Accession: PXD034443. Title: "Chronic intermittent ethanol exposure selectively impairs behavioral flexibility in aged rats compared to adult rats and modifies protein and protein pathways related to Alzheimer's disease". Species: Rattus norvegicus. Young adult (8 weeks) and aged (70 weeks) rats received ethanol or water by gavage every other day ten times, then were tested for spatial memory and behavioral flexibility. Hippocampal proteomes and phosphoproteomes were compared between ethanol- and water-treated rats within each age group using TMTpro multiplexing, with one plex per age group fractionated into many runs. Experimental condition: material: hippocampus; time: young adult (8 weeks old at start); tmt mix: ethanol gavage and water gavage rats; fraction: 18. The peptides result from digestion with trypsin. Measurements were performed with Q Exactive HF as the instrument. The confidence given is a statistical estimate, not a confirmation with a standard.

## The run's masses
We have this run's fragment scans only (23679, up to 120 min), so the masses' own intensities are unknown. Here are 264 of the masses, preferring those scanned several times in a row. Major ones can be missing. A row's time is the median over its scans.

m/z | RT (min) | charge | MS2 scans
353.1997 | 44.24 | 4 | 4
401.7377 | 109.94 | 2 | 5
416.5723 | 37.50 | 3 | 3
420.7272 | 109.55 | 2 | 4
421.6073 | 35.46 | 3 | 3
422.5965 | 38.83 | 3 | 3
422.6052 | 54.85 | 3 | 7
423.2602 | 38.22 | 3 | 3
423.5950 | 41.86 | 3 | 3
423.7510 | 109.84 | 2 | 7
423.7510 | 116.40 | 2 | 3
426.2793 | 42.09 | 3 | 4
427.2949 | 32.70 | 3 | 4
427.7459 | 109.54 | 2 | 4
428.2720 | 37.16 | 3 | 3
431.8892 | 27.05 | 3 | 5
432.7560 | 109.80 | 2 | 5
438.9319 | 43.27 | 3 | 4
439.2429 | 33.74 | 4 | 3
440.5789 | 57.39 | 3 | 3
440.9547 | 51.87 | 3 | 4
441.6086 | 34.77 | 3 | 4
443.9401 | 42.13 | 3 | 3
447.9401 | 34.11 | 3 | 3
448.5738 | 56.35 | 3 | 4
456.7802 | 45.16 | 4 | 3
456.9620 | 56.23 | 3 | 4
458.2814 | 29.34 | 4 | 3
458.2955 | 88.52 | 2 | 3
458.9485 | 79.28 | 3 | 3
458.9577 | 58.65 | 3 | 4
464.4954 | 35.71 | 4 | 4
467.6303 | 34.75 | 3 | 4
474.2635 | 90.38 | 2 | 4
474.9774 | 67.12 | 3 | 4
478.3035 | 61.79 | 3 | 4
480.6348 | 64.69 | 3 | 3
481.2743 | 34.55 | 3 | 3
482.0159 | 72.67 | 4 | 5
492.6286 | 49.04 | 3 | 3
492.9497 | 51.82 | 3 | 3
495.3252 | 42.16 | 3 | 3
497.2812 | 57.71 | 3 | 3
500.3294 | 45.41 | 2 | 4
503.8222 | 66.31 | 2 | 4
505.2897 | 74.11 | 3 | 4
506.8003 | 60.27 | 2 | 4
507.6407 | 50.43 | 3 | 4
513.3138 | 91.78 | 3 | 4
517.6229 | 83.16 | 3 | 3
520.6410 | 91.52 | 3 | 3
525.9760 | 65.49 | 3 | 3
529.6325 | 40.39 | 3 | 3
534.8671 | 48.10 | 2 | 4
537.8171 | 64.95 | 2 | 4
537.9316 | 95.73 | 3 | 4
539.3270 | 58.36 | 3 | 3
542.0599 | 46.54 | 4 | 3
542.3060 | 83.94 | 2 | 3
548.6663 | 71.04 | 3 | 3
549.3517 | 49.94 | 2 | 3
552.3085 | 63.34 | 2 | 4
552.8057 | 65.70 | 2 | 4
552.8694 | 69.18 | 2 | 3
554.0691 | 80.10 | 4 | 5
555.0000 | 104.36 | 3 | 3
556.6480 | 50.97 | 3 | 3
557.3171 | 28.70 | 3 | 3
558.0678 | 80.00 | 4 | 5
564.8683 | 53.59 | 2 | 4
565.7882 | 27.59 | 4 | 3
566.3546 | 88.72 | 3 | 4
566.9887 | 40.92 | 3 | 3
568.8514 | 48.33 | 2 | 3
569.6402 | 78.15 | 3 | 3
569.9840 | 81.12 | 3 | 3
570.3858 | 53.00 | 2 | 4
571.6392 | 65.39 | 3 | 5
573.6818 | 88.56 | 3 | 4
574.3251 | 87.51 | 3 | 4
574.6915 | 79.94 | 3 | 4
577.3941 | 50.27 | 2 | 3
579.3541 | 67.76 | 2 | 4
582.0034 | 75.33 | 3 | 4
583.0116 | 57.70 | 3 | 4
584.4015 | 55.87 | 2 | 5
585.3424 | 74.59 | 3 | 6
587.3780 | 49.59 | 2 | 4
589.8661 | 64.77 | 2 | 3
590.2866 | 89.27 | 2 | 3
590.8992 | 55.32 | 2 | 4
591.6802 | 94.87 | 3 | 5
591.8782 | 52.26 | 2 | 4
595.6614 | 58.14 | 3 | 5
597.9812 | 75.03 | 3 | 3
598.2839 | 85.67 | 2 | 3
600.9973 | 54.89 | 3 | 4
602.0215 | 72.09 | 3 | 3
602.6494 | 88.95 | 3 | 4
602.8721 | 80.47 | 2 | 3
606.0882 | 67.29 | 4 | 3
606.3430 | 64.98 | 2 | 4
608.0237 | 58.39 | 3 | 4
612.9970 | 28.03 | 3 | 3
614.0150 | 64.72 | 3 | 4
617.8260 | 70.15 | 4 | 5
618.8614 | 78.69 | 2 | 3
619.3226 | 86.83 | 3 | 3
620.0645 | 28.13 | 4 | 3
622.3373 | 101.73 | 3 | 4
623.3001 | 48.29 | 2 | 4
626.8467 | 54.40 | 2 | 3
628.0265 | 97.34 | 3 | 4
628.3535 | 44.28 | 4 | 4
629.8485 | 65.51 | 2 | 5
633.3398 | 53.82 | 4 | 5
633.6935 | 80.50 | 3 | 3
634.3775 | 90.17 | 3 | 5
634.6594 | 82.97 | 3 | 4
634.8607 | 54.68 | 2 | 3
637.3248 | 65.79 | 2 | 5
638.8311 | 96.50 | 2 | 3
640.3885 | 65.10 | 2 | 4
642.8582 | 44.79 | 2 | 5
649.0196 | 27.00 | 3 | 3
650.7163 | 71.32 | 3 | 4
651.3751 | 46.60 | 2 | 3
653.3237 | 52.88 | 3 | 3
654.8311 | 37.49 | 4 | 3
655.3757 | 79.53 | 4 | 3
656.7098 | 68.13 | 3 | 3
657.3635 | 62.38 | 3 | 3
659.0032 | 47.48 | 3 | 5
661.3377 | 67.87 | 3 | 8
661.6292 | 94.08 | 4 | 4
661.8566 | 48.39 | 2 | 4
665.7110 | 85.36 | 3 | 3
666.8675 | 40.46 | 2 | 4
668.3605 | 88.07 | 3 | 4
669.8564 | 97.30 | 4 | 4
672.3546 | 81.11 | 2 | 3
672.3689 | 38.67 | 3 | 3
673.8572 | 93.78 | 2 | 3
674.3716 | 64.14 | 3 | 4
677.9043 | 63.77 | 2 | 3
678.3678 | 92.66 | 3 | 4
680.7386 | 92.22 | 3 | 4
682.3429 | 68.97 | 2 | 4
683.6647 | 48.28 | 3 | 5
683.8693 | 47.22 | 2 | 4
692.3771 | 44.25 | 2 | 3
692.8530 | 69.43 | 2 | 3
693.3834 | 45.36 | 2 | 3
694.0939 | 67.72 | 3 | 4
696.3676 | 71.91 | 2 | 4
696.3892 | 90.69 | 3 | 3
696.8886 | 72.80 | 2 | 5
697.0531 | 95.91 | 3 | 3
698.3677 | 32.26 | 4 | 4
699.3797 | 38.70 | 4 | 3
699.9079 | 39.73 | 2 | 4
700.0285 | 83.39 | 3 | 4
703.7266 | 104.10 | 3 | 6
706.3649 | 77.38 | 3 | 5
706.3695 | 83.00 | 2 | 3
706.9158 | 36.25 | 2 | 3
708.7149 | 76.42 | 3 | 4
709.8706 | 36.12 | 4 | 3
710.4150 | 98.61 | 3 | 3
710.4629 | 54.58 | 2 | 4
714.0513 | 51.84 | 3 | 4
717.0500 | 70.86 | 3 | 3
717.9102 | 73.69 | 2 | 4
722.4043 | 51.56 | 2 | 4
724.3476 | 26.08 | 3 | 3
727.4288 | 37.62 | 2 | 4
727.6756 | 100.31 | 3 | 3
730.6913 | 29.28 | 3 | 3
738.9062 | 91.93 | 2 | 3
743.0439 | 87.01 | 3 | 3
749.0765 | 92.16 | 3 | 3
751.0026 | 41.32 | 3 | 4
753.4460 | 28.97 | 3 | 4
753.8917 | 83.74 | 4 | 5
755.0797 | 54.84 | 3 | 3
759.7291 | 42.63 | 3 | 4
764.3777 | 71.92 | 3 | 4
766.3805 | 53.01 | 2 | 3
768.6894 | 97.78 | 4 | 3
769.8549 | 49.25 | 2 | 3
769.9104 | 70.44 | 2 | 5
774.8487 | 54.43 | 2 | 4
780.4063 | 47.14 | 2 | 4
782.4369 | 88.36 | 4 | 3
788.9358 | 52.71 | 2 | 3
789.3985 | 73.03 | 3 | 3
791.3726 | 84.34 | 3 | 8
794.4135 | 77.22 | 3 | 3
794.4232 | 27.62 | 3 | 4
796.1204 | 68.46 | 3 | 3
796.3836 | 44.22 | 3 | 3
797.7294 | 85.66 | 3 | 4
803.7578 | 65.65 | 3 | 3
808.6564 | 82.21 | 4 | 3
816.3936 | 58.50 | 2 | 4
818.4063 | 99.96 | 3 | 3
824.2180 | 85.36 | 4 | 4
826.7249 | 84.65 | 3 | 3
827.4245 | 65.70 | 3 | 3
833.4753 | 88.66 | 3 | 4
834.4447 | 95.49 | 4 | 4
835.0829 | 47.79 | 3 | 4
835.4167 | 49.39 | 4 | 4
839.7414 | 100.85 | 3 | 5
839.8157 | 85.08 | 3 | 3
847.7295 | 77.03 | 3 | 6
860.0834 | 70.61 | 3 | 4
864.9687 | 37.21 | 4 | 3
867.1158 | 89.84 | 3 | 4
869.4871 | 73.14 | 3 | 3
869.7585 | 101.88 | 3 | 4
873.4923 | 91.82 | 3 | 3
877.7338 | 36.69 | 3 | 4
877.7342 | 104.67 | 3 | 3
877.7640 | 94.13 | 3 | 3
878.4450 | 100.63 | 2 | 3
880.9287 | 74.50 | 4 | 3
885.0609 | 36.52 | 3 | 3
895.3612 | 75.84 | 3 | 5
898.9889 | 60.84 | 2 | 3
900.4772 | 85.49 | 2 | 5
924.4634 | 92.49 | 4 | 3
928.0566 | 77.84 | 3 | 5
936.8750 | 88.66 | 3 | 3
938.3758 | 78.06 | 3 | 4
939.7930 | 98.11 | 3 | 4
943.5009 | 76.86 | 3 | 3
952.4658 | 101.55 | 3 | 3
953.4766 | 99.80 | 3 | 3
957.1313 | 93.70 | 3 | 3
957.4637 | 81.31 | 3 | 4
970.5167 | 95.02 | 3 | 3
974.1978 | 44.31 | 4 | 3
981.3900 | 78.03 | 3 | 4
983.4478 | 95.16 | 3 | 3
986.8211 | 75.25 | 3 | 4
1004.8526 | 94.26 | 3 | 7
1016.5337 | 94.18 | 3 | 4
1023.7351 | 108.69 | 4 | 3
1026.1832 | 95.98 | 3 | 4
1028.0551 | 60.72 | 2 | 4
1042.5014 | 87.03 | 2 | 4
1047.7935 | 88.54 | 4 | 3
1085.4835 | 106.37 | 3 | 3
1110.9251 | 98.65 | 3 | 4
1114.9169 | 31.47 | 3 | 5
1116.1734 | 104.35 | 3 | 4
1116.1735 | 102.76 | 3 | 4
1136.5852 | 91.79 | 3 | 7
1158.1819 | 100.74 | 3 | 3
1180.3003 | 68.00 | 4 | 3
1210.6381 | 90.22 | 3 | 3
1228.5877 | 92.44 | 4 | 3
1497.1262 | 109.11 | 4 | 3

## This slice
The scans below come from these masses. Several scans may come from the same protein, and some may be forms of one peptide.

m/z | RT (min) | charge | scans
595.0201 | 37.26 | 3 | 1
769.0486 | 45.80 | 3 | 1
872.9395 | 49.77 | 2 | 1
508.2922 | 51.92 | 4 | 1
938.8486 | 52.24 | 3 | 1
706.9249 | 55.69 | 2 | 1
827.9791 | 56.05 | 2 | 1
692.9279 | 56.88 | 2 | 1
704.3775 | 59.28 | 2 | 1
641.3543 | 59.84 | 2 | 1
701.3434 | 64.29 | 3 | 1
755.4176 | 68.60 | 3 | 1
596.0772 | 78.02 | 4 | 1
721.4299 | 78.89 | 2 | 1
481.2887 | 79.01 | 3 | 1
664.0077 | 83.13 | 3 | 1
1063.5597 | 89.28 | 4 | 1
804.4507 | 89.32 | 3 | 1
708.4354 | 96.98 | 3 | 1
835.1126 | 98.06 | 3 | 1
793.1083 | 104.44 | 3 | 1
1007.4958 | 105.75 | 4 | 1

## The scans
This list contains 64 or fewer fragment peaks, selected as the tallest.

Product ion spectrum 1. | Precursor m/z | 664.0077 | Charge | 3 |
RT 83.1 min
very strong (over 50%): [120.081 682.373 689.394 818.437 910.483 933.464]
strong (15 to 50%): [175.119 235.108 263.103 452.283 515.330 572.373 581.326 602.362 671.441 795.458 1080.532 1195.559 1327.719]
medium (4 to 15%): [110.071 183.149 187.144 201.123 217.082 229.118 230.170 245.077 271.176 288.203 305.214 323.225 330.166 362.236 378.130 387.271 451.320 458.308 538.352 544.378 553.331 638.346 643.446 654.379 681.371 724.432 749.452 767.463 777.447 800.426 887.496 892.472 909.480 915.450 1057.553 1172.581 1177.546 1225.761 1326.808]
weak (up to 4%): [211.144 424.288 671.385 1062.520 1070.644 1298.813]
Explained peaks:
- y1 +R, 175.119
- y2 +L, 288.203
- y3 +V, 387.271
- y4 +A, 458.308
- y5 +G, 515.330
- y6 +S, 602.362
- y7 +S, 689.394
- y8 +E, 818.437
- y9 +D, 933.464
- y10 +F, 1080.532
- y11 +D, 1195.559
- b1 +[+304.2071]-F, 452.283
- b2 +E, 581.326
- b3 +T, 682.373
- b4 +I, 795.458
- b5 +D, 910.483
- b6 +F, 1057.553
- b7 +D, 1172.581
- y2-NH3, 271.176
- y7-H2O, 671.385
- y8-H2O, 800.426
- y9-H2O, 915.450
- y10-H2O, 1062.520
- y11-H2O, 1177.546
- b4-H2O, 777.447
- b5-H2O, 892.472
- a1, 424.288
- a2, 553.331
- a3, 654.379
- a4, 767.463
- internal ID-CO, 201.123
- internal ES, 217.082
- internal ID, 229.118
- internal DF-CO, 235.108
- internal DE, 245.077
- internal DF, 263.103
- internal TID, 330.166
- internal DFD, 378.130
- Imm-F, 120.081
- tag ion, 305.214
Leading candidate: [+304.2071]-FETIDFDESSGAVLR (very strong, 99%)
From: Receptor-type tyrosine-protein phosphatase S (Ptprs, Q64605)

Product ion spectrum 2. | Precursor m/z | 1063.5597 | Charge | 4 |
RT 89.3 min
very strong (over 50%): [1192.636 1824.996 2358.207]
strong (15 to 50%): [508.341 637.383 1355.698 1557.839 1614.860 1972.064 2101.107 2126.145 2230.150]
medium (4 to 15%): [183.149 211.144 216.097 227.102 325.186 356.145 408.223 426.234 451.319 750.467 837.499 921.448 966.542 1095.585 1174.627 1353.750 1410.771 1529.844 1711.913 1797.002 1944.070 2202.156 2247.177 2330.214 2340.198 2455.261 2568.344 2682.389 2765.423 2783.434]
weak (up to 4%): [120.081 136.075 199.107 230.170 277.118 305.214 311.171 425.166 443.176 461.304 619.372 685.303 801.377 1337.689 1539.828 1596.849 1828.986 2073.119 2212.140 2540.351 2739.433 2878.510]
Explained peaks:
- y1 +K[+304.2071], 451.319
- y2 +G, 508.341
- y3 +E, 637.383
- y4 +L, 750.467
- y5 +S, 837.499
- y6 +E, 966.542
- y7 +E, 1095.585
- y8 +P, 1192.636
- y9 +Y, 1355.698
- b2 +[+304.2071]-GV, 461.304
- b6, 921.448
- b7 +K[+304.2071], 1353.750
- b8 +G, 1410.771
- b9 +F, 1557.839
- b10 +G, 1614.860
- b11 +P, 1711.913
- b12 +I, 1824.996
- b13 +F, 1972.064
- b14 +E, 2101.107
- b15 +E, 2230.150
- b16 +Q, 2358.207
- b17 +P, 2455.261
- b18 +I, 2568.344
- b19 +N, 2682.389
- b20 +T, 2783.434
- y3-H2O, 619.372
- y8-H2O, 1174.627
- y9-H2O, 1337.689
- b9-H2O, 1539.828
- b10-H2O, 1596.849
- b15-H2O, 2212.140
- b16-H2O, 2340.198
- b20-H2O, 2765.423
- b21-H2O, 2878.510
- a9, 1529.844
- a12, 1797.002
- a13, 1944.070
- a14, 2073.119
- a15, 2202.156
- a16, 2330.214
- a18, 2540.351
- internal PI-CO, 183.149
- internal PE-CO, 199.107
- internal PI, 211.144
- internal NT, 216.097
- internal PE, 227.102
- internal FE, 277.118
- internal PIN, 325.186
- internal PEE, 356.145
- internal PINT, 426.234
- internal PEES, 443.176
- internal PEESLE, 685.303
- Imm-F, 120.081
- Imm-Y, 136.075
- tag ion, 305.214
Leading candidate: [+304.2071]-GVSEEDK[+304.2071]GFGPIFEEQPINTIYPEESLEGK[+304.2071] (very strong, 99%)
From: Contactin-1 (Cntn1, Q63198)

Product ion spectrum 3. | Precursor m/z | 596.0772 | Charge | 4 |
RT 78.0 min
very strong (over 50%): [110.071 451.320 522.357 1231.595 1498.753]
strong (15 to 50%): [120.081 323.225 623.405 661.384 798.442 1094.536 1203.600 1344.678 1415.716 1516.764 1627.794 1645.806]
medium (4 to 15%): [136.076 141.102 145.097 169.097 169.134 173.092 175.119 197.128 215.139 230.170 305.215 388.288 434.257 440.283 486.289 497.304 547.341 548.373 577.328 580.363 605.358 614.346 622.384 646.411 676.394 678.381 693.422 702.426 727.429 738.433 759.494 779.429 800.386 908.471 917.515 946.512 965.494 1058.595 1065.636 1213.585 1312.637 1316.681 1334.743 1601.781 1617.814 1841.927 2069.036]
Explained peaks:
- y1 +K[+304.2071], 451.320
- y2 +A, 522.357
- y3 +T, 623.405
- b1 +[+304.2071]-E, 434.257
- b2 +L, 547.341
- b3 +M, 678.381
- b4 +T, 779.429
- b5 +E, 908.471
- b6 +G, 965.494
- b7 +E, 1094.536
- b8 +H, 1231.595
- b9 +I, 1344.678
- b10 +A, 1415.716
- b11 +T, 1516.764
- b12 +E, 1645.806
- b8-H2O, 1213.585
- b11-H2O, 1498.753
- b12-H2O, 1627.794
- b14-H2O, 1841.927
- a8, 1203.600
- a9, 1316.681
- a12, 1617.814
- internal AT-CO, 145.097
- internal AT, 173.092
- internal IT-H2O, 197.128
- internal IT, 215.139
- Imm-H, 110.071
- tag ion, 305.215
Leading candidate: [+304.2071]-ELMTEGEHIATEITAK[+304.2071] (very strong, 99%)
From: Rho GTPase-activating protein 5 (Arhgap5, A6HBI5)

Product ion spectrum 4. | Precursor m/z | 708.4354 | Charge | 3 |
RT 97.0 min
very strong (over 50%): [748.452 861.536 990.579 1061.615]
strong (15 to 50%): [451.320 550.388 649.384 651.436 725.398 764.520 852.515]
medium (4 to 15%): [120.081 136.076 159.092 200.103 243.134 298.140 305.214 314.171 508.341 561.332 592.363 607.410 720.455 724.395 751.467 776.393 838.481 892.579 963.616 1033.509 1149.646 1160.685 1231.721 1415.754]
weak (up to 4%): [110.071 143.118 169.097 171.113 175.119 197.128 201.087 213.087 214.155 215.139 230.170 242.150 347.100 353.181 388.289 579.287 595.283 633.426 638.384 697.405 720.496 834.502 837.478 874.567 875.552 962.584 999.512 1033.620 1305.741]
Explained peaks:
- y1 +K[+304.2071], 451.320
- y2 +V, 550.388
- y3 +T, 651.436
- y4 +I, 764.520
- y5 +Q, 892.579
- y6 +A, 963.616
- b3 +[+304.2071]-SSL, 592.363
- b4 +G, 649.384
- b5 +V, 748.452
- b6 +I, 861.536
- b7 +E, 990.579
- b8 +A, 1061.615
- b9 +V, 1160.685
- b10 +A, 1231.721
- y3-H2O, 633.426
- y5-H2O, 874.567
- y5-NH3, 875.552
- a5, 720.455
- a7, 962.584
- a8, 1033.620
- internal LG-CO, 143.118
- internal LG, 171.113
- internal IT-H2O, 197.128
- internal AQ, 200.103
- internal EA, 201.087
- internal QI-CO, 214.155
- internal IT, 215.139
- internal QI, 242.150
- internal IE, 243.134
- internal IEA, 314.171
- tag ion, 305.214
Leading candidate: [+304.2071]-SSLGVIEAVAQITVK[+304.2071] (very strong, 99%)
From: Receptor-type tyrosine-protein phosphatase S (Ptprs, Q64605)

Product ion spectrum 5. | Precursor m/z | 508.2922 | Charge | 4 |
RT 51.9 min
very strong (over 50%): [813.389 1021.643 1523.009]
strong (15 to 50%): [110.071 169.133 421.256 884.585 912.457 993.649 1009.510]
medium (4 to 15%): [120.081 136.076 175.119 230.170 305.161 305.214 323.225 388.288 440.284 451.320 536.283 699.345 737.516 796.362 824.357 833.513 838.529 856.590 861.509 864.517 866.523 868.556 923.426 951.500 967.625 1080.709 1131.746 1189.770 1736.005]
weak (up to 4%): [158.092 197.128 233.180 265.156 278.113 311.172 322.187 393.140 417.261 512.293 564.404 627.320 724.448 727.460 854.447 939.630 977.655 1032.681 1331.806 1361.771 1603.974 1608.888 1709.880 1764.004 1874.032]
Explained peaks:
- y1 +R, 175.119
- y2 +F, 322.187
- y3 +V, 421.256
- y4 +D, 536.283
- y5 +Y, 699.345
- y6 +N, 813.389
- y7 +V, 912.457
- y8 +P, 1009.510
- b1 +[+304.2071]-K[+304.2071], 737.516
- b2 +F, 884.585
- b3 +H, 1021.643
- b6 +PVN, 1331.806
- y1-NH3, 158.092
- y2-NH3, 305.161
- y6-NH3, 796.362
- a2, 856.590
- a3, 993.649
- internal PV-CO, 169.133
- internal PV, 197.128
- internal NY, 278.113
- internal PVN, 311.172
- internal NYD, 393.140
- Imm-H, 110.071
- Imm-F, 120.081
- Imm-Y, 136.076
- tag ion, 305.214
Leading candidate: [+304.2071]-K[+304.2071]FHPVNYDVFR (very strong, 99%)
From: Rho GTPase-activating protein 5 (Arhgap5, A6HBI5)

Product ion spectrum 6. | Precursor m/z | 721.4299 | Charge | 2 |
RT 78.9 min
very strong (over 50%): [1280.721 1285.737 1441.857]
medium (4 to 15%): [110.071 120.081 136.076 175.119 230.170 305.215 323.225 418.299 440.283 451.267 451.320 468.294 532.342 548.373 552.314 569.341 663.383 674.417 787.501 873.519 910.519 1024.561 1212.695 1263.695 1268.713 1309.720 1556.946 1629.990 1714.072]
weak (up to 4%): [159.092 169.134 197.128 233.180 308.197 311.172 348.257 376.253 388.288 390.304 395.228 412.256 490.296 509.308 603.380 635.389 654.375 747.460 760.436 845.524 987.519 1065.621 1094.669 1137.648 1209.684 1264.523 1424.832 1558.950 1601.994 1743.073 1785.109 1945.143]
Explained peaks:
- y1 +R, 175.119
- y5, 569.341
- y8 +MPL, 910.519
- y9 +N, 1024.561
- b1 +[+304.2071]-L, 418.299
- b2 +N, 532.342
- b3 +M, 663.383
- b4 +P, 760.436
- b5 +L, 873.519
- y5-NH3, 552.314
- a1, 390.304
- a3, 635.389
- a5, 845.524
- p, 1441.857
- tag ion, 305.215
Leading candidate: [+304.2071]-LNMPLPPISR (strong, 90%)
From: Dol-P-Glc:Glc(2)Man(9)GlcNAc(2)-PP-Dol alpha-1,2-glucosyltransferase (Alg10b, O88788)

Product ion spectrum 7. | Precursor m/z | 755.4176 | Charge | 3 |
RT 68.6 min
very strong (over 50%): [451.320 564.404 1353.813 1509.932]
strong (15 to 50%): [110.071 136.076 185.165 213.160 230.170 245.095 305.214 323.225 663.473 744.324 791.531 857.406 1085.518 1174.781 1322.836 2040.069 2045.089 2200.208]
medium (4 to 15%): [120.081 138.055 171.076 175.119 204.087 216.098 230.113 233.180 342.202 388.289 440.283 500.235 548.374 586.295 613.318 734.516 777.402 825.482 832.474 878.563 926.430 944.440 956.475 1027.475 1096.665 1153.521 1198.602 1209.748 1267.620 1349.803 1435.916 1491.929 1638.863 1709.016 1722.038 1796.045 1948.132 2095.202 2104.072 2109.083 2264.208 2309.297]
Explained peaks:
- y1 +K[+304.2071], 451.320
- y2 +L, 564.404
- y3 +V, 663.473
- y4 +A, 734.516
- y5 +G, 791.531
- y6 +S, 878.563
- b2 +VL, 213.160
- b3 +E, 342.202
- b5 +PM[+15.9949], 586.295
- b9, 956.475
- b10 +E, 1085.518
- b11 +I, 1198.602
- b12-H2O, 1267.620
- a2, 185.165
- internal SGA, 216.098
- internal PTTAE, 500.235
- internal PTTAEI, 613.318
- tag ion, 305.214
Leading candidate: VLEPM[+15.9949]PTTAEISTSGAVLK[+304.2071] (strong, 85%); alternatively VLEP[+15.9949]MPTTAEISTSGAVLK[+304.2071] (very weak, 10%)
The peaks do not settle the modification site.
From: Contactin-1 (Cntn1, Q63198)

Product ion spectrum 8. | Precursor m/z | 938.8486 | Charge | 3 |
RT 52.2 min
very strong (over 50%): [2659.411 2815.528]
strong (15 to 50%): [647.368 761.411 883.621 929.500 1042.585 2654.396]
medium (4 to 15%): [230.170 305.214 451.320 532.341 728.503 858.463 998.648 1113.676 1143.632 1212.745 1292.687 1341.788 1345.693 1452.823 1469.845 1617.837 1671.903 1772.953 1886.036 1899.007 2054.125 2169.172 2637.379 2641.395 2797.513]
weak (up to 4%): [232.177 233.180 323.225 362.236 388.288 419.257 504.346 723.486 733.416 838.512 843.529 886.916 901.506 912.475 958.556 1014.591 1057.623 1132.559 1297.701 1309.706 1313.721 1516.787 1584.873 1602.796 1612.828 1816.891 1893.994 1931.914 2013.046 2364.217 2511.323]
Explained peaks:
- y1 +K[+304.2071], 451.320
- y2 +K[+304.2071], 883.621
- y3 +D, 998.648
- y4 +D, 1113.676
- y5 +V, 1212.745
- y6 +E, 1341.788
- y7 +Q, 1469.845
- y8 +D, 1584.873
- y9 +S, 1671.903
- y10 +T, 1772.953
- y11 +I, 1886.036
- y13 +PA, 2054.125
- b1 +[+304.2071]-G, 362.236
- b2 +G, 419.257
- b3 +I, 532.341
- b4 +D, 647.368
- b5 +N, 761.411
- b6 +P, 858.463
- b7 +A, 929.500
- b8 +I, 1042.585
- b9 +T, 1143.632
- b11 +SD, 1345.693
- b13 +QE, 1602.796
- b15 +VD, 1816.891
- b16 +D, 1931.914
- b17 +K[+304.2071], 2364.217
- y7-NH3, 1452.823
- b7-NH3, 912.475
- a3, 504.346
- a5, 733.416
- a7, 901.506
- a8, 1014.591
- tag ion, 305.214
Leading candidate: [+304.2071]-GGIDNPAITSDQEVDDK[+304.2071]K[+304.2071] (very strong, 99%)
From: Rho GTPase-activating protein 5 (Arhgap5, A6HBI5)

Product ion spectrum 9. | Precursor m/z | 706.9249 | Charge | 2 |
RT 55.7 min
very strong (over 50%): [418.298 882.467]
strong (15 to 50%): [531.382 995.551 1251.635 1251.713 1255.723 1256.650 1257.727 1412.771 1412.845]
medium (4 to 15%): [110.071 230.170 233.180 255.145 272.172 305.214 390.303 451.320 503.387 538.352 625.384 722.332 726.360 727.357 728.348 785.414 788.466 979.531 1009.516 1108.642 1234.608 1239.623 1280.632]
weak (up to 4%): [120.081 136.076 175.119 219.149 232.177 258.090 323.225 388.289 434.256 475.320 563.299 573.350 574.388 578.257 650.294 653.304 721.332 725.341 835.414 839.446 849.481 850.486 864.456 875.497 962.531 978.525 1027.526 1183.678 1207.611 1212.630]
Explained peaks:
- y1 +K[+304.2071], 451.320
- y2 +S, 538.352
- y3 +S, 625.384
- y4 +C[+57.0215], 785.414
- y5 +P, 882.467
- y6 +L, 995.551
- b1 +[+304.2071]-L, 418.298
- b2 +L, 531.382
- b4 +PC[+57.0215], 788.466
- b5 +S, 875.497
- b6 +S, 962.531
- y5-H2O, 864.456
- y6-NH3, 978.525
- a1, 390.303
- a2, 503.387
- p, 1412.845
- internal PC[+57.0215], 258.090
- tag ion, 305.214
Leading candidate: [+304.2071]-LLPC[+57.0215]SSK[+304.2071] (very strong, 99%)
From: Phosphatidylinositol glycan anchor biosynthesis, class T (Pigt, A0A8I6GIH3)
Probably mixed in: [+304.2071]-EEYISTLPR, charge 2, m/z 706.39; its peaks: y1 175.119, y2 272.172, b2 563.299, b3 726.360, b4 839.446, y7 849.481, b6 1027.526

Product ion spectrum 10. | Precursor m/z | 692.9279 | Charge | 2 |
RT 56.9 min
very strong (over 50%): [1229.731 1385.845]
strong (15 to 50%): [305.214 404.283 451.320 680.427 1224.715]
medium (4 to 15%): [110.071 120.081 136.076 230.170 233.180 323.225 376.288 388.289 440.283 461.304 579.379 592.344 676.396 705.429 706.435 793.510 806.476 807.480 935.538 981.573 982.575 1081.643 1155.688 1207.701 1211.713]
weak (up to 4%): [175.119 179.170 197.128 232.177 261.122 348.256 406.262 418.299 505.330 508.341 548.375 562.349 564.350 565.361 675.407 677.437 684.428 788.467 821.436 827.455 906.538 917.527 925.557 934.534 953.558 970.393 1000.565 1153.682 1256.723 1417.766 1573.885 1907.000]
Explained peaks:
- y1 +K[+304.2071], 451.320
- y2 +Q, 579.379
- y3 +T, 680.427
- y4 +L, 793.510
- y6 +GM, 981.573
- b1 +[+304.2071]-V, 404.283
- b2 +G, 461.304
- b3 +M, 592.344
- b4 +L, 705.429
- b5 +T, 806.476
- b6 +Q, 934.534
- y2-NH3, 562.349
- y5-H2O, 906.538
- b5-H2O, 788.467
- a1, 376.288
- a3, 564.350
- a4, 677.437
- tag ion, 305.214
Leading candidate: [+304.2071]-VGMLTQK[+304.2071] (very strong, 99%)
From: Inositol hexakisphosphate and diphosphoinositol-pentakisphosphate kinase 1 (Ppip5k1, P0C644)

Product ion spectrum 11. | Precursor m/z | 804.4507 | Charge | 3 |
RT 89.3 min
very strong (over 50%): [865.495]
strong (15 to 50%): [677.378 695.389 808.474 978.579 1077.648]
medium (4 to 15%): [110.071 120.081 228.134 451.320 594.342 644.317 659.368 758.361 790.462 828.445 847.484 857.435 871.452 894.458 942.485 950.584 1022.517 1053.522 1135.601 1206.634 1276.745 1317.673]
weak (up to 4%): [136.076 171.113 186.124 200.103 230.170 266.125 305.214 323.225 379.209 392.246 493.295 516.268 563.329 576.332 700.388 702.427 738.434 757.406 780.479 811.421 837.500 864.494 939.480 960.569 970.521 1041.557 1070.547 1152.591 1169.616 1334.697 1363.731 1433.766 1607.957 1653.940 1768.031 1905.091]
Explained peaks:
- y5, 644.317
- y6 +L, 757.406
- y7 +H, 894.458
- y9 +GA, 1022.517
- y10 +L, 1135.601
- y11 +A, 1206.634
- y12 +Q, 1334.697
- y13 +V, 1433.766
- b1 +[+304.2071]-S, 392.246
- b2 +T, 493.295
- b3 +T, 594.342
- b4 +T, 695.389
- b5 +I, 808.474
- b6 +G, 865.495
- b7 +L, 978.579
- b8 +V, 1077.648
- b10 +QA, 1276.745
- b15, 1768.031
- b16 +H, 1905.091
- y12-NH3, 1317.673
- b3-H2O, 576.332
- b4-H2O, 677.378
- b5-H2O, 790.462
- b6-H2O, 847.484
- b7-H2O, 960.569
- a5, 780.479
- a6, 837.500
- a7, 950.584
- internal IG, 171.113
- internal QA, 200.103
- internal VQ, 228.134
- internal HQ, 266.125
- internal LHQ, 379.209
- internal HLHQ, 516.268
- Imm-H, 110.071
- Imm-F, 120.081
- tag ion, 305.214
Leading candidate: [+304.2071]-STTTIGLVQALGAHLHQNVF (very strong, 99%)
From: C-1-tetrahydrofolate synthase, cytoplasmic (Mthfd1, P27653)

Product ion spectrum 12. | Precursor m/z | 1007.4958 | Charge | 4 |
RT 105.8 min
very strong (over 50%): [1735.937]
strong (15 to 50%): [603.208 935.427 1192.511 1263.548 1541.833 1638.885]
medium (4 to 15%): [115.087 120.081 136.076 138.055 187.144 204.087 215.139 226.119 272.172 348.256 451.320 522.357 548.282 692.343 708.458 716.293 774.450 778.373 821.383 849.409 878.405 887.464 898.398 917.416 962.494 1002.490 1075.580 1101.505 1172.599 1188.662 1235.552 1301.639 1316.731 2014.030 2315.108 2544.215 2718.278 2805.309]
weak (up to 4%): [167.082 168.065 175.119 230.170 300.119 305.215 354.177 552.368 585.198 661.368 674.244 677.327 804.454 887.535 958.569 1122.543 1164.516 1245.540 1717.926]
Explained peaks:
- y1 +R, 175.119
- y2 +P, 272.172
- y5 +FEE, 677.327
- y6 +T, 778.373
- y7 +A, 849.409
- y8 +I, 962.494
- y9 +L, 1075.580
- y10 +I, 1188.662
- y11 +Q, 1316.731
- y13 +PQ, 1541.833
- y14 +P, 1638.885
- y15 +P, 1735.937
- b3 +[+304.2071]-EEE, 692.343
- b4 +E, 821.383
- b5 +G, 878.405
- b6 +G, 935.427
- b8 +PC[+57.0215], 1192.511
- b9 +A, 1263.548
- y15-H2O, 1717.926
- b6-H2O, 917.416
- b9-H2O, 1245.540
- a8, 1164.516
- a9, 1235.552
- internal PQ, 226.119
- internal PSD, 300.119
- internal PQQ, 354.177
- internal PPPQQ, 548.282
- internal PSDMGD, 603.208
- internal PPPQQI, 661.368
- Imm-F, 120.081
- tag ion, 305.215
Leading candidate: [+304.2071]-EEEEGGPC[+57.0215]APSDMGDLLSIPPPQQILIATFEEPR (very strong, 98%)
From: Pannexin-2 (Panx2, P60571)

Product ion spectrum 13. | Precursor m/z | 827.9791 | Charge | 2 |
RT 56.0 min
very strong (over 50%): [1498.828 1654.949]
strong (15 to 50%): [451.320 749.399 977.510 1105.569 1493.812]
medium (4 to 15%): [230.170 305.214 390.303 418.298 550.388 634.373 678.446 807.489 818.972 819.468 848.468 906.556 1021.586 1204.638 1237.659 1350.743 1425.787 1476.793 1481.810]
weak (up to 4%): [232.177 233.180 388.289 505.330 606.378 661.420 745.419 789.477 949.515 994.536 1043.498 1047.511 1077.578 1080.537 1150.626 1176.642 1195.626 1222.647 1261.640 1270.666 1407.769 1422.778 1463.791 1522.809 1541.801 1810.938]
Explained peaks:
- y1 +K[+304.2071], 451.320
- y2 +V, 550.388
- y3 +Q, 678.446
- y4 +E, 807.489
- y5 +V, 906.556
- y6 +D, 1021.586
- y7 +E, 1150.626
- y8 +S, 1237.659
- b1 +[+304.2071]-L, 418.298
- b2 +S, 505.330
- b3 +E, 634.373
- b4 +D, 749.399
- b5 +V, 848.468
- b6 +E, 977.510
- b7 +Q, 1105.569
- b8 +V, 1204.638
- y3-NH3, 661.420
- y4-H2O, 789.477
- a1, 390.303
- a3, 606.378
- a6, 949.515
- a7, 1077.578
- a8, 1176.642
- p-H2O++, 818.972
- p-NH3++, 819.468
- p, 1654.949
- tag ion, 305.214
Leading candidate: [+304.2071]-LSEDVEQVK[+304.2071] (very strong, 99%)
From: Syntaxin-1B (Stx1b, P61265)

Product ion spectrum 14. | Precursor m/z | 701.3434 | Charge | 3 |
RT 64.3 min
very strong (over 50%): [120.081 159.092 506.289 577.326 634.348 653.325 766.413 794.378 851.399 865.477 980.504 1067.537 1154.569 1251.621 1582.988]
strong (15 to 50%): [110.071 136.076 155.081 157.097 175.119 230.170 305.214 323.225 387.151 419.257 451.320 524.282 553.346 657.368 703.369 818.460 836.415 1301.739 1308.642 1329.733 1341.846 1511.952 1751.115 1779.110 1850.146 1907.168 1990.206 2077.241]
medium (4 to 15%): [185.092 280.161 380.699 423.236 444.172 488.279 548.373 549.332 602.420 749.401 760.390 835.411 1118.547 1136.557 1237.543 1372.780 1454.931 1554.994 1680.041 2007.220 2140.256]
Explained peaks:
- y1 +R, 175.119
- y3 +FT, 423.236
- y4 +T, 524.282
- y5 +E, 653.325
- y6 +I, 766.413
- y7 +V, 865.477
- y8 +D, 980.504
- y9 +S, 1067.537
- y10 +S, 1154.569
- y11 +P, 1251.621
- y12 +G, 1308.642
- b1 +[+304.2071]-N, 419.257
- b2 +S, 506.289
- b3 +A, 577.326
- b4 +G, 634.348
- b5 +C[+57.0215], 794.378
- b6 +G, 851.399
- b10, 1237.543
- y10-H2O, 1136.557
- b2-H2O, 488.279
- a3, 549.332
- internal GP, 155.081
- internal PS-CO, 157.097
- internal PS, 185.092
- internal PSSD, 387.151
- Imm-F, 120.081
- tag ion, 305.214
Leading candidate: [+304.2071]-NSAGC[+57.0215]GPSSDVIETFTR (very strong, 99%)
From: Contactin-1 (Cntn1, Q63198)

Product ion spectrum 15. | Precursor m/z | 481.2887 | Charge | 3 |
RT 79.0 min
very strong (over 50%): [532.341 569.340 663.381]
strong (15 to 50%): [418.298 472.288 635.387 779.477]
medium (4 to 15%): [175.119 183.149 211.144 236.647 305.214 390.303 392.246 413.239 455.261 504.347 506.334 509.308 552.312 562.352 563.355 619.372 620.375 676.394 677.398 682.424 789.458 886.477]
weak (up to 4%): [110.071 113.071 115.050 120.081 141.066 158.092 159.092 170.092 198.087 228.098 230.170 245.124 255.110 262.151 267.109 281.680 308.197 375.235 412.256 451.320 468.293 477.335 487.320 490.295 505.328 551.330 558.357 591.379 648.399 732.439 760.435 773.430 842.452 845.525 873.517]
The same neutral mass as scan 6, at another charge and at about the same time. Shared peaks include scan 6's b1, b2, b3, b4, b5, y1 and y5.
Explained peaks:
- y1 +R, 175.119
- y2 +S, 262.151
- y3 +I, 375.235
- y4 +P, 472.288
- y4++, 236.647
- y5 +P, 569.340
- y6 +L, 682.424
- y7 +P, 779.477
- b1 +[+304.2071]-L, 418.298
- b2 +N, 532.341
- b3 +M, 663.381
- b4 +P, 760.435
- b5 +L, 873.517
- y1-NH3, 158.092
- y2-NH3, 245.124
- y4-NH3, 455.261
- y5-H2O, 551.330
- y5-NH3, 552.312
- a1, 390.303
- a2, 504.347
- a3, 635.387
- a4, 732.439
- a5, 845.525
- internal PL-CO, 183.149
- internal PL, 211.144
- internal PLP, 308.197
- tag ion, 305.214
Leading candidate: [+304.2071]-LNMPLPPISR (very strong, 99%)
From: Dol-P-Glc:Glc(2)Man(9)GlcNAc(2)-PP-Dol alpha-1,2-glucosyltransferase (Alg10b, O88788)

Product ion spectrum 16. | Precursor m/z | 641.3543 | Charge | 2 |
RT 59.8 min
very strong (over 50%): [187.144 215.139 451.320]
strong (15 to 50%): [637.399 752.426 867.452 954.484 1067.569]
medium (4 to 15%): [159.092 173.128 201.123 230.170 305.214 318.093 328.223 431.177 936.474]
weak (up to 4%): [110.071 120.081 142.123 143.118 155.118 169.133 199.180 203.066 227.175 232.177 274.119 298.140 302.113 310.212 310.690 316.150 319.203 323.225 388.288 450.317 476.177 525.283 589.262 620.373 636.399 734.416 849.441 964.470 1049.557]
Explained peaks:
- y1 +K[+304.2071], 451.320
- y2 +W, 637.399
- y3 +D, 752.426
- y4 +D, 867.452
- y5 +S, 954.484
- y6 +L, 1067.569
- b2 +TI, 215.139
- b3 +L, 328.223
- y2-NH3, 620.373
- y3-H2O, 734.416
- y4-H2O, 849.441
- y5-H2O, 936.474
- y6-H2O, 1049.557
- y6-H2O++, 525.283
- b3-H2O, 310.212
- a2, 187.144
- internal LS-CO, 173.128
- internal IL-CO, 199.180
- internal LS, 201.123
- internal SD, 203.066
- internal IL, 227.175
- internal DW-CO, 274.119
- internal LSD-H2O, 298.140
- internal DW, 302.113
- internal LSD, 316.150
- internal SDD, 318.093
- internal LSDD, 431.177
- Imm-W, 159.092
- tag ion, 305.214
Leading candidate: TILSDDWK[+304.2071] (very strong, 99%)
From: Contactin-1 (Cntn1, Q63198)

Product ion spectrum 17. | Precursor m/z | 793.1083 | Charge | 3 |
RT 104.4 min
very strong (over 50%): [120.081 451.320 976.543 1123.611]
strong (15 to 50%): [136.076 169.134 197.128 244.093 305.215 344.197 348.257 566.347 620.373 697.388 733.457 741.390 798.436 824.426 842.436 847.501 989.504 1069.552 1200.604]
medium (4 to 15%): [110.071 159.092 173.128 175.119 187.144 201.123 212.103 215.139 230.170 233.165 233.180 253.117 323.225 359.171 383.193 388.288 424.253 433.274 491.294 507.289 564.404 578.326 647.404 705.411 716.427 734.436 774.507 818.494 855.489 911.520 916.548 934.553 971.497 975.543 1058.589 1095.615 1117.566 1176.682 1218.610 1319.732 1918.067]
Explained peaks:
- y1 +K[+304.2071], 451.320
- y2 +D, 566.347
- y3 +M, 697.388
- y4 +T, 798.436
- y5 +I, 911.520
- y6 +F, 1058.589
- b1 +[+304.2071]-W[+15.9949], 507.289
- b2 +L, 620.373
- b3 +L, 733.457
- b4 +N, 847.501
- b5 +E, 976.543
- b6 +F, 1123.611
- b8 +PV, 1319.732
- a6, 1095.615
- internal PV-CO, 169.134
- internal IT-CO, 187.144
- internal PV, 197.128
- internal IT, 215.139
- internal NE, 244.093
- internal FPV, 344.197
- Imm-F, 120.081
- Imm-W, 159.092
- tag ion, 305.215
Leading candidate: [+304.2071]-W[+15.9949]LLNEFPVFITMDK[+304.2071] (moderate, 75%)
From: Contactin-1 (Cntn1, Q63198), if the peptide is right

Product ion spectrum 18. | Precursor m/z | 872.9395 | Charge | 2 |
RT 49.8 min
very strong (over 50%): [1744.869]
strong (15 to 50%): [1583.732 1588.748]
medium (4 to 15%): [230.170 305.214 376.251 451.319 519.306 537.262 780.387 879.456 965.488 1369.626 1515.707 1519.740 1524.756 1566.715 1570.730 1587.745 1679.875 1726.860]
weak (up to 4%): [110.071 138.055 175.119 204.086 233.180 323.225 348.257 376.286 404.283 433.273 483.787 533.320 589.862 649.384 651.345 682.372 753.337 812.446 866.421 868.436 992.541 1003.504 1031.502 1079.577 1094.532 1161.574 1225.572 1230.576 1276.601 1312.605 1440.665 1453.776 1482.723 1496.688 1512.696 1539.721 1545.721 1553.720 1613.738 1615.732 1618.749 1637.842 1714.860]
Explained peaks:
- y1 +R, 175.119
- y5, 537.262
- y7 +SE, 753.337
- y8 +L, 866.421
- y9 +V, 965.488
- y10 +E, 1094.532
- y11 +M, 1225.572
- y12 +S, 1312.605
- y13 +G, 1369.626
- b1 +[+304.2071]-A, 376.251
- b2 +G, 433.273
- b4 +SM, 651.345
- b5 +E, 780.387
- b6 +V, 879.456
- b7 +L, 992.541
- b8 +S, 1079.577
- a1, 348.257
- p, 1744.869
- tag ion, 305.214
Leading candidate: [+304.2071]-AGSMEVLSETSSSR (very strong, 99%)
From: Inositol hexakisphosphate and diphosphoinositol-pentakisphosphate kinase 1 (Ppip5k1, P0C644)

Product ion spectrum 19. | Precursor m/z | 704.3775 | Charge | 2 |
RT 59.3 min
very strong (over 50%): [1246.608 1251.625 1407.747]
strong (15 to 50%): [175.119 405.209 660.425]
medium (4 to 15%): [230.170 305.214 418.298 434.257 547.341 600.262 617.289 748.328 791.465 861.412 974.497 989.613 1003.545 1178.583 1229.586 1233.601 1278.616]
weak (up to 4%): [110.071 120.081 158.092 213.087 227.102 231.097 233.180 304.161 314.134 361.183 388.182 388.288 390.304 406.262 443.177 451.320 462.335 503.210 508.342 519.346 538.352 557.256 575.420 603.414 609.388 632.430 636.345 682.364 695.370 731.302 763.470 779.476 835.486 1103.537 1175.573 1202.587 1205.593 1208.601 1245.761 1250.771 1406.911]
Explained peaks:
- y1 +R, 175.119
- y2 +E, 304.161
- y3 +T, 405.209
- y5 +PD, 617.289
- y6 +M, 748.328
- y7 +L, 861.412
- y8 +L, 974.497
- b1 +[+304.2071]-E, 434.257
- b2 +L, 547.341
- b3 +L, 660.425
- b4 +M, 791.465
- b6 +PD, 1003.545
- y1-NH3, 158.092
- y3-NH3, 388.182
- y4-NH3, 503.210
- y5-NH3, 600.262
- y6-NH3, 731.302
- a1, 406.262
- a2, 519.346
- a3, 632.430
- a4, 763.470
- p-H2O++, 695.370
- p, 1407.747
- internal PDT, 314.134
- internal PDTE, 443.177
- tag ion, 305.214
Leading candidate: [+304.2071]-ELLMPDTER (very strong, 99%)
From: Importin 4 (Predicted), isoform CRA_b (Ipo4, A6KH24)

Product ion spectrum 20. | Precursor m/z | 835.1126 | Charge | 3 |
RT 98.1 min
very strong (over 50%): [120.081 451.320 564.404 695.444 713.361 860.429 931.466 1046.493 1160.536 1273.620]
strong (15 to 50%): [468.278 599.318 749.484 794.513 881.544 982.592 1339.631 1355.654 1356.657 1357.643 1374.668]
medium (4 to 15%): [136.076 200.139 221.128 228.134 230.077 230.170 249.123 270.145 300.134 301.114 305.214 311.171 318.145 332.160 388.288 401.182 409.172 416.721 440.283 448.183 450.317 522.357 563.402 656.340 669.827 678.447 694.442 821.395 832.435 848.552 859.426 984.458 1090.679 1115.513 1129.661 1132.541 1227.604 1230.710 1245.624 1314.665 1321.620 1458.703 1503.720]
Explained peaks:
- y1 +K[+304.2071], 451.320
- y2 +L, 564.404
- y3 +M, 695.444
- y4 +V, 794.513
- y5 +S, 881.544
- y6 +T, 982.592
- y7 +F, 1129.661
- y8 +T, 1230.710
- b1 +[+304.2071]-Y, 468.278
- b2 +M, 599.318
- b3 +G, 656.340
- b4 +G, 713.361
- b5 +F, 860.429
- b6 +A, 931.466
- b7 +D, 1046.493
- b8 +N, 1160.536
- b9 +I, 1273.620
- b10 +T, 1374.668
- b10-H2O, 1356.657
- b10-NH3, 1357.643
- b11-H2O, 1503.720
- a1, 440.283
- a5, 832.435
- a8, 1132.541
- a9, 1245.624
- internal NI-CO, 200.139
- internal TF-CO, 221.128
- internal NI, 228.134
- internal DN, 230.077
- internal TF, 249.123
- internal ADN, 301.114
- internal FADN, 448.183
- Imm-F, 120.081
- Imm-Y, 136.076
- tag ion, 305.214
Leading candidate: [+304.2071]-YMGGFADNITFTSVMLK[+304.2071] (very strong, 99%)
From: NADH dehydrogenase [ubiquinone] 1 beta subcomplex subunit 3 (Ndufb3, A0A8I5Y9A4)

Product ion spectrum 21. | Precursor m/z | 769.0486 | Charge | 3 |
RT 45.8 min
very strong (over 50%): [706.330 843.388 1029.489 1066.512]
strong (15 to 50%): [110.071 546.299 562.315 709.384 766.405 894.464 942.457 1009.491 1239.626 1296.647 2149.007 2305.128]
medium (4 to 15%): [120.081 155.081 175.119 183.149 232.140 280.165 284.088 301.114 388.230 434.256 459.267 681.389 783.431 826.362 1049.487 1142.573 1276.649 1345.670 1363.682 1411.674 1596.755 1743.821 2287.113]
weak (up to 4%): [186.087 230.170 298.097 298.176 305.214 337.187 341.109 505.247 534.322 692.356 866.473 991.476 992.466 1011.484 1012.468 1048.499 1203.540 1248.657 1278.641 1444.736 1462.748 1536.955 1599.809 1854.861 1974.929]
Explained peaks:
- y1 +R, 175.119
- y2 +G, 232.140
- y4 +GV, 388.230
- y5 +A, 459.267
- y6 +S, 546.299
- y7 +C[+57.0215], 706.330
- y8 +H, 843.388
- y9 +V, 942.457
- y10 +S, 1029.489
- y11 +I, 1142.573
- y12 +P, 1239.626
- y13 +G, 1296.647
- y14 +D, 1411.674
- y16 +GQ, 1596.755
- y17 +F, 1743.821
- b1 +[+304.2071]-E, 434.256
- b2 +Q, 562.315
- b3 +F, 709.384
- b4 +G, 766.405
- b5 +Q, 894.464
- b6 +D, 1009.491
- b7 +G, 1066.512
- b9 +PI, 1276.649
- b10 +S, 1363.682
- b11 +V, 1462.748
- b12 +H, 1599.809
- b16, 1974.929
- y8-NH3, 826.362
- y10-H2O, 1011.484
- y10-NH3, 1012.468
- y13-H2O, 1278.641
- y18-NH3, 1854.861
- b3-NH3, 692.356
- b6-H2O, 991.476
- b6-NH3, 992.466
- b7-H2O, 1048.499
- b7-NH3, 1049.487
- b10-H2O, 1345.670
- b11-H2O, 1444.736
- a2, 534.322
- a3, 681.389
- a5, 866.473
- a9, 1248.657
- p, 2305.128
- internal GP, 155.081
- internal GQ, 186.087
- internal PIS-H2O, 280.165
- internal HC[+57.0215], 298.097
- internal PIS, 298.176
- internal GQD, 301.114
- Imm-H, 110.071
- Imm-F, 120.081
- tag ion, 305.214
Leading candidate: [+304.2071]-EQFGQDGPISVHC[+57.0215]SAGVGR (very strong, 99%)
From: Receptor-type tyrosine-protein phosphatase S (Ptprs, Q64605)

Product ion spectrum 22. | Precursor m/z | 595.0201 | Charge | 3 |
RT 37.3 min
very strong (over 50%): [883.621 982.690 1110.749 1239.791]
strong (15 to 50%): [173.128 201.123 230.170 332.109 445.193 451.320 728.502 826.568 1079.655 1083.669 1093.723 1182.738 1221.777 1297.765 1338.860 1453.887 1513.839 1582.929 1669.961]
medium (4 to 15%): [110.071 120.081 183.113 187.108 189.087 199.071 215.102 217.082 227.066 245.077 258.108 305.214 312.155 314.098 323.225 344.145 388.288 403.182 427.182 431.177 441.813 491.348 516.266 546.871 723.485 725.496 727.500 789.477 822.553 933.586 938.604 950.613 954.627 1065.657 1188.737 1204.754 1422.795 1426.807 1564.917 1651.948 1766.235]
Explained peaks:
- y1 +K[+304.2071], 451.320
- y2 +K[+304.2071], 883.621
- y3 +V, 982.690
- y4 +Q, 1110.749
- y5 +E, 1239.791
- y6 +V, 1338.860
- y7 +D, 1453.887
- y8 +E, 1582.929
- y9 +S, 1669.961
- b2 +LS, 201.123
- b4 +ED, 445.193
- y4-NH3, 1093.723
- y5-H2O, 1221.777
- y8-H2O, 1564.917
- y9-H2O, 1651.948
- b2-H2O, 183.113
- b3-H2O, 312.155
- b4-H2O, 427.182
- a2, 173.128
- internal DV-CO, 187.108
- internal SE-CO, 189.087
- internal SE-H2O, 199.071
- internal DV, 215.102
- internal SE, 217.082
- internal ED-H2O, 227.066
- internal ED, 245.077
- internal EQ, 258.108
- internal SED-H2O, 314.098
- internal SED, 332.109
- internal EDV, 344.145
- internal SEDV, 431.177
- internal EQVK[+304.2071], 789.477
- tag ion, 305.214
Leading candidate: LSEDVEQVK[+304.2071]K[+304.2071] (very strong, 99%)
From: Syntaxin-1B (Stx1b, P61265)

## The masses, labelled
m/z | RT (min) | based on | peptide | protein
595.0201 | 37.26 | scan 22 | LSEDVEQVK[+304.2071]K[+304.2071] | Stx1b
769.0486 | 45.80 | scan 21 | [+304.2071]-EQFGQDGPISVHC[+57.0215]SAGVGR | Ptprs
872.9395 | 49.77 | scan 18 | [+304.2071]-AGSMEVLSETSSSR | Ppip5k1
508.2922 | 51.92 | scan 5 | [+304.2071]-K[+304.2071]FHPVNYDVFR | Arhgap5
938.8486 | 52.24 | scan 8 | [+304.2071]-GGIDNPAITSDQEVDDK[+304.2071]K[+304.2071] | Arhgap5
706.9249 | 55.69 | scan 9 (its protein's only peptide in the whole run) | [+304.2071]-LLPC[+57.0215]SSK[+304.2071] | Pigt (rests on one peptide)
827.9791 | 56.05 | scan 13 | [+304.2071]-LSEDVEQVK[+304.2071] | Stx1b
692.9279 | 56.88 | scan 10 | [+304.2071]-VGMLTQK[+304.2071] | Ppip5k1
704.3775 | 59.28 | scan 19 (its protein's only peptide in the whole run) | [+304.2071]-ELLMPDTER | Ipo4 (rests on one peptide)
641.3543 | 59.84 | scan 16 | TILSDDWK[+304.2071] | Cntn1
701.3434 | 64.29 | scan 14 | [+304.2071]-NSAGC[+57.0215]GPSSDVIETFTR | Cntn1
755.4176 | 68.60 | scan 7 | VLEPM[+15.9949]PTTAEISTSGAVLK[+304.2071] (site uncertain) | Cntn1
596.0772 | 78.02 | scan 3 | [+304.2071]-ELMTEGEHIATEITAK[+304.2071] | Arhgap5
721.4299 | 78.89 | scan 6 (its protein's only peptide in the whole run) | [+304.2071]-LNMPLPPISR | Alg10b (rests on one peptide)
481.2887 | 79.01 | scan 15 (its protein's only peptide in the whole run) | [+304.2071]-LNMPLPPISR | Alg10b (rests on one peptide)
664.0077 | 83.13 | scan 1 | [+304.2071]-FETIDFDESSGAVLR | Ptprs
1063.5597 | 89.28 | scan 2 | [+304.2071]-GVSEEDK[+304.2071]GFGPIFEEQPINTIYPEESLEGK[+304.2071] | Cntn1
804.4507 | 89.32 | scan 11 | [+304.2071]-STTTIGLVQALGAHLHQNVF | Mthfd1
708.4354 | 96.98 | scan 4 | [+304.2071]-SSLGVIEAVAQITVK[+304.2071] | Ptprs
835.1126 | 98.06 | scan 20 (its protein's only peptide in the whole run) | [+304.2071]-YMGGFADNITFTSVMLK[+304.2071] | Ndufb3 (rests on one peptide)
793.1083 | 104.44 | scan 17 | [+304.2071]-W[+15.9949]LLNEFPVFITMDK[+304.2071] (uncertain) | Cntn1, if the peptide is right
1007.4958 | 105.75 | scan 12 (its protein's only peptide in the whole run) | [+304.2071]-EEEEGGPC[+57.0215]APSDMGDLLSIPPPQQILIATFEEPR | Panx2 (rests on one peptide)

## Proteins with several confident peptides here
- Scans 1, 4 and 21: 3 peptides of Receptor-type tyrosine-protein phosphatase S (Ptprs, Q64605). These scans cover residues 78-92, 302-316 and 1827-1845 of its 1907 residues.
- Scans 2, 7, 14 and 16: 4 peptides of Contactin-1 (Cntn1, Q63198). These scans cover residues 31-60, 278-296, 645-652 and 887-903 of its 1021 residues. Scan 17 may belong here too.
- Scans 3, 5 and 8: 3 peptides of Rho GTPase-activating protein 5 (Arhgap5, A6HBI5). These scans cover residues 899-914, 1210-1227 and 1377-1387 of its 1503 residues.
- Scans 10 and 18: 2 peptides of Inositol hexakisphosphate and diphosphoinositol-pentakisphosphate kinase 1 (Ppip5k1, P0C644). These scans cover residues 982-995 and 1376-1382 of its 1434 residues.
- Scans 13 and 22: 2 peptides of Syntaxin-1B (Stx1b, P61265). These scans cover residues 46-55 of its 288 residues.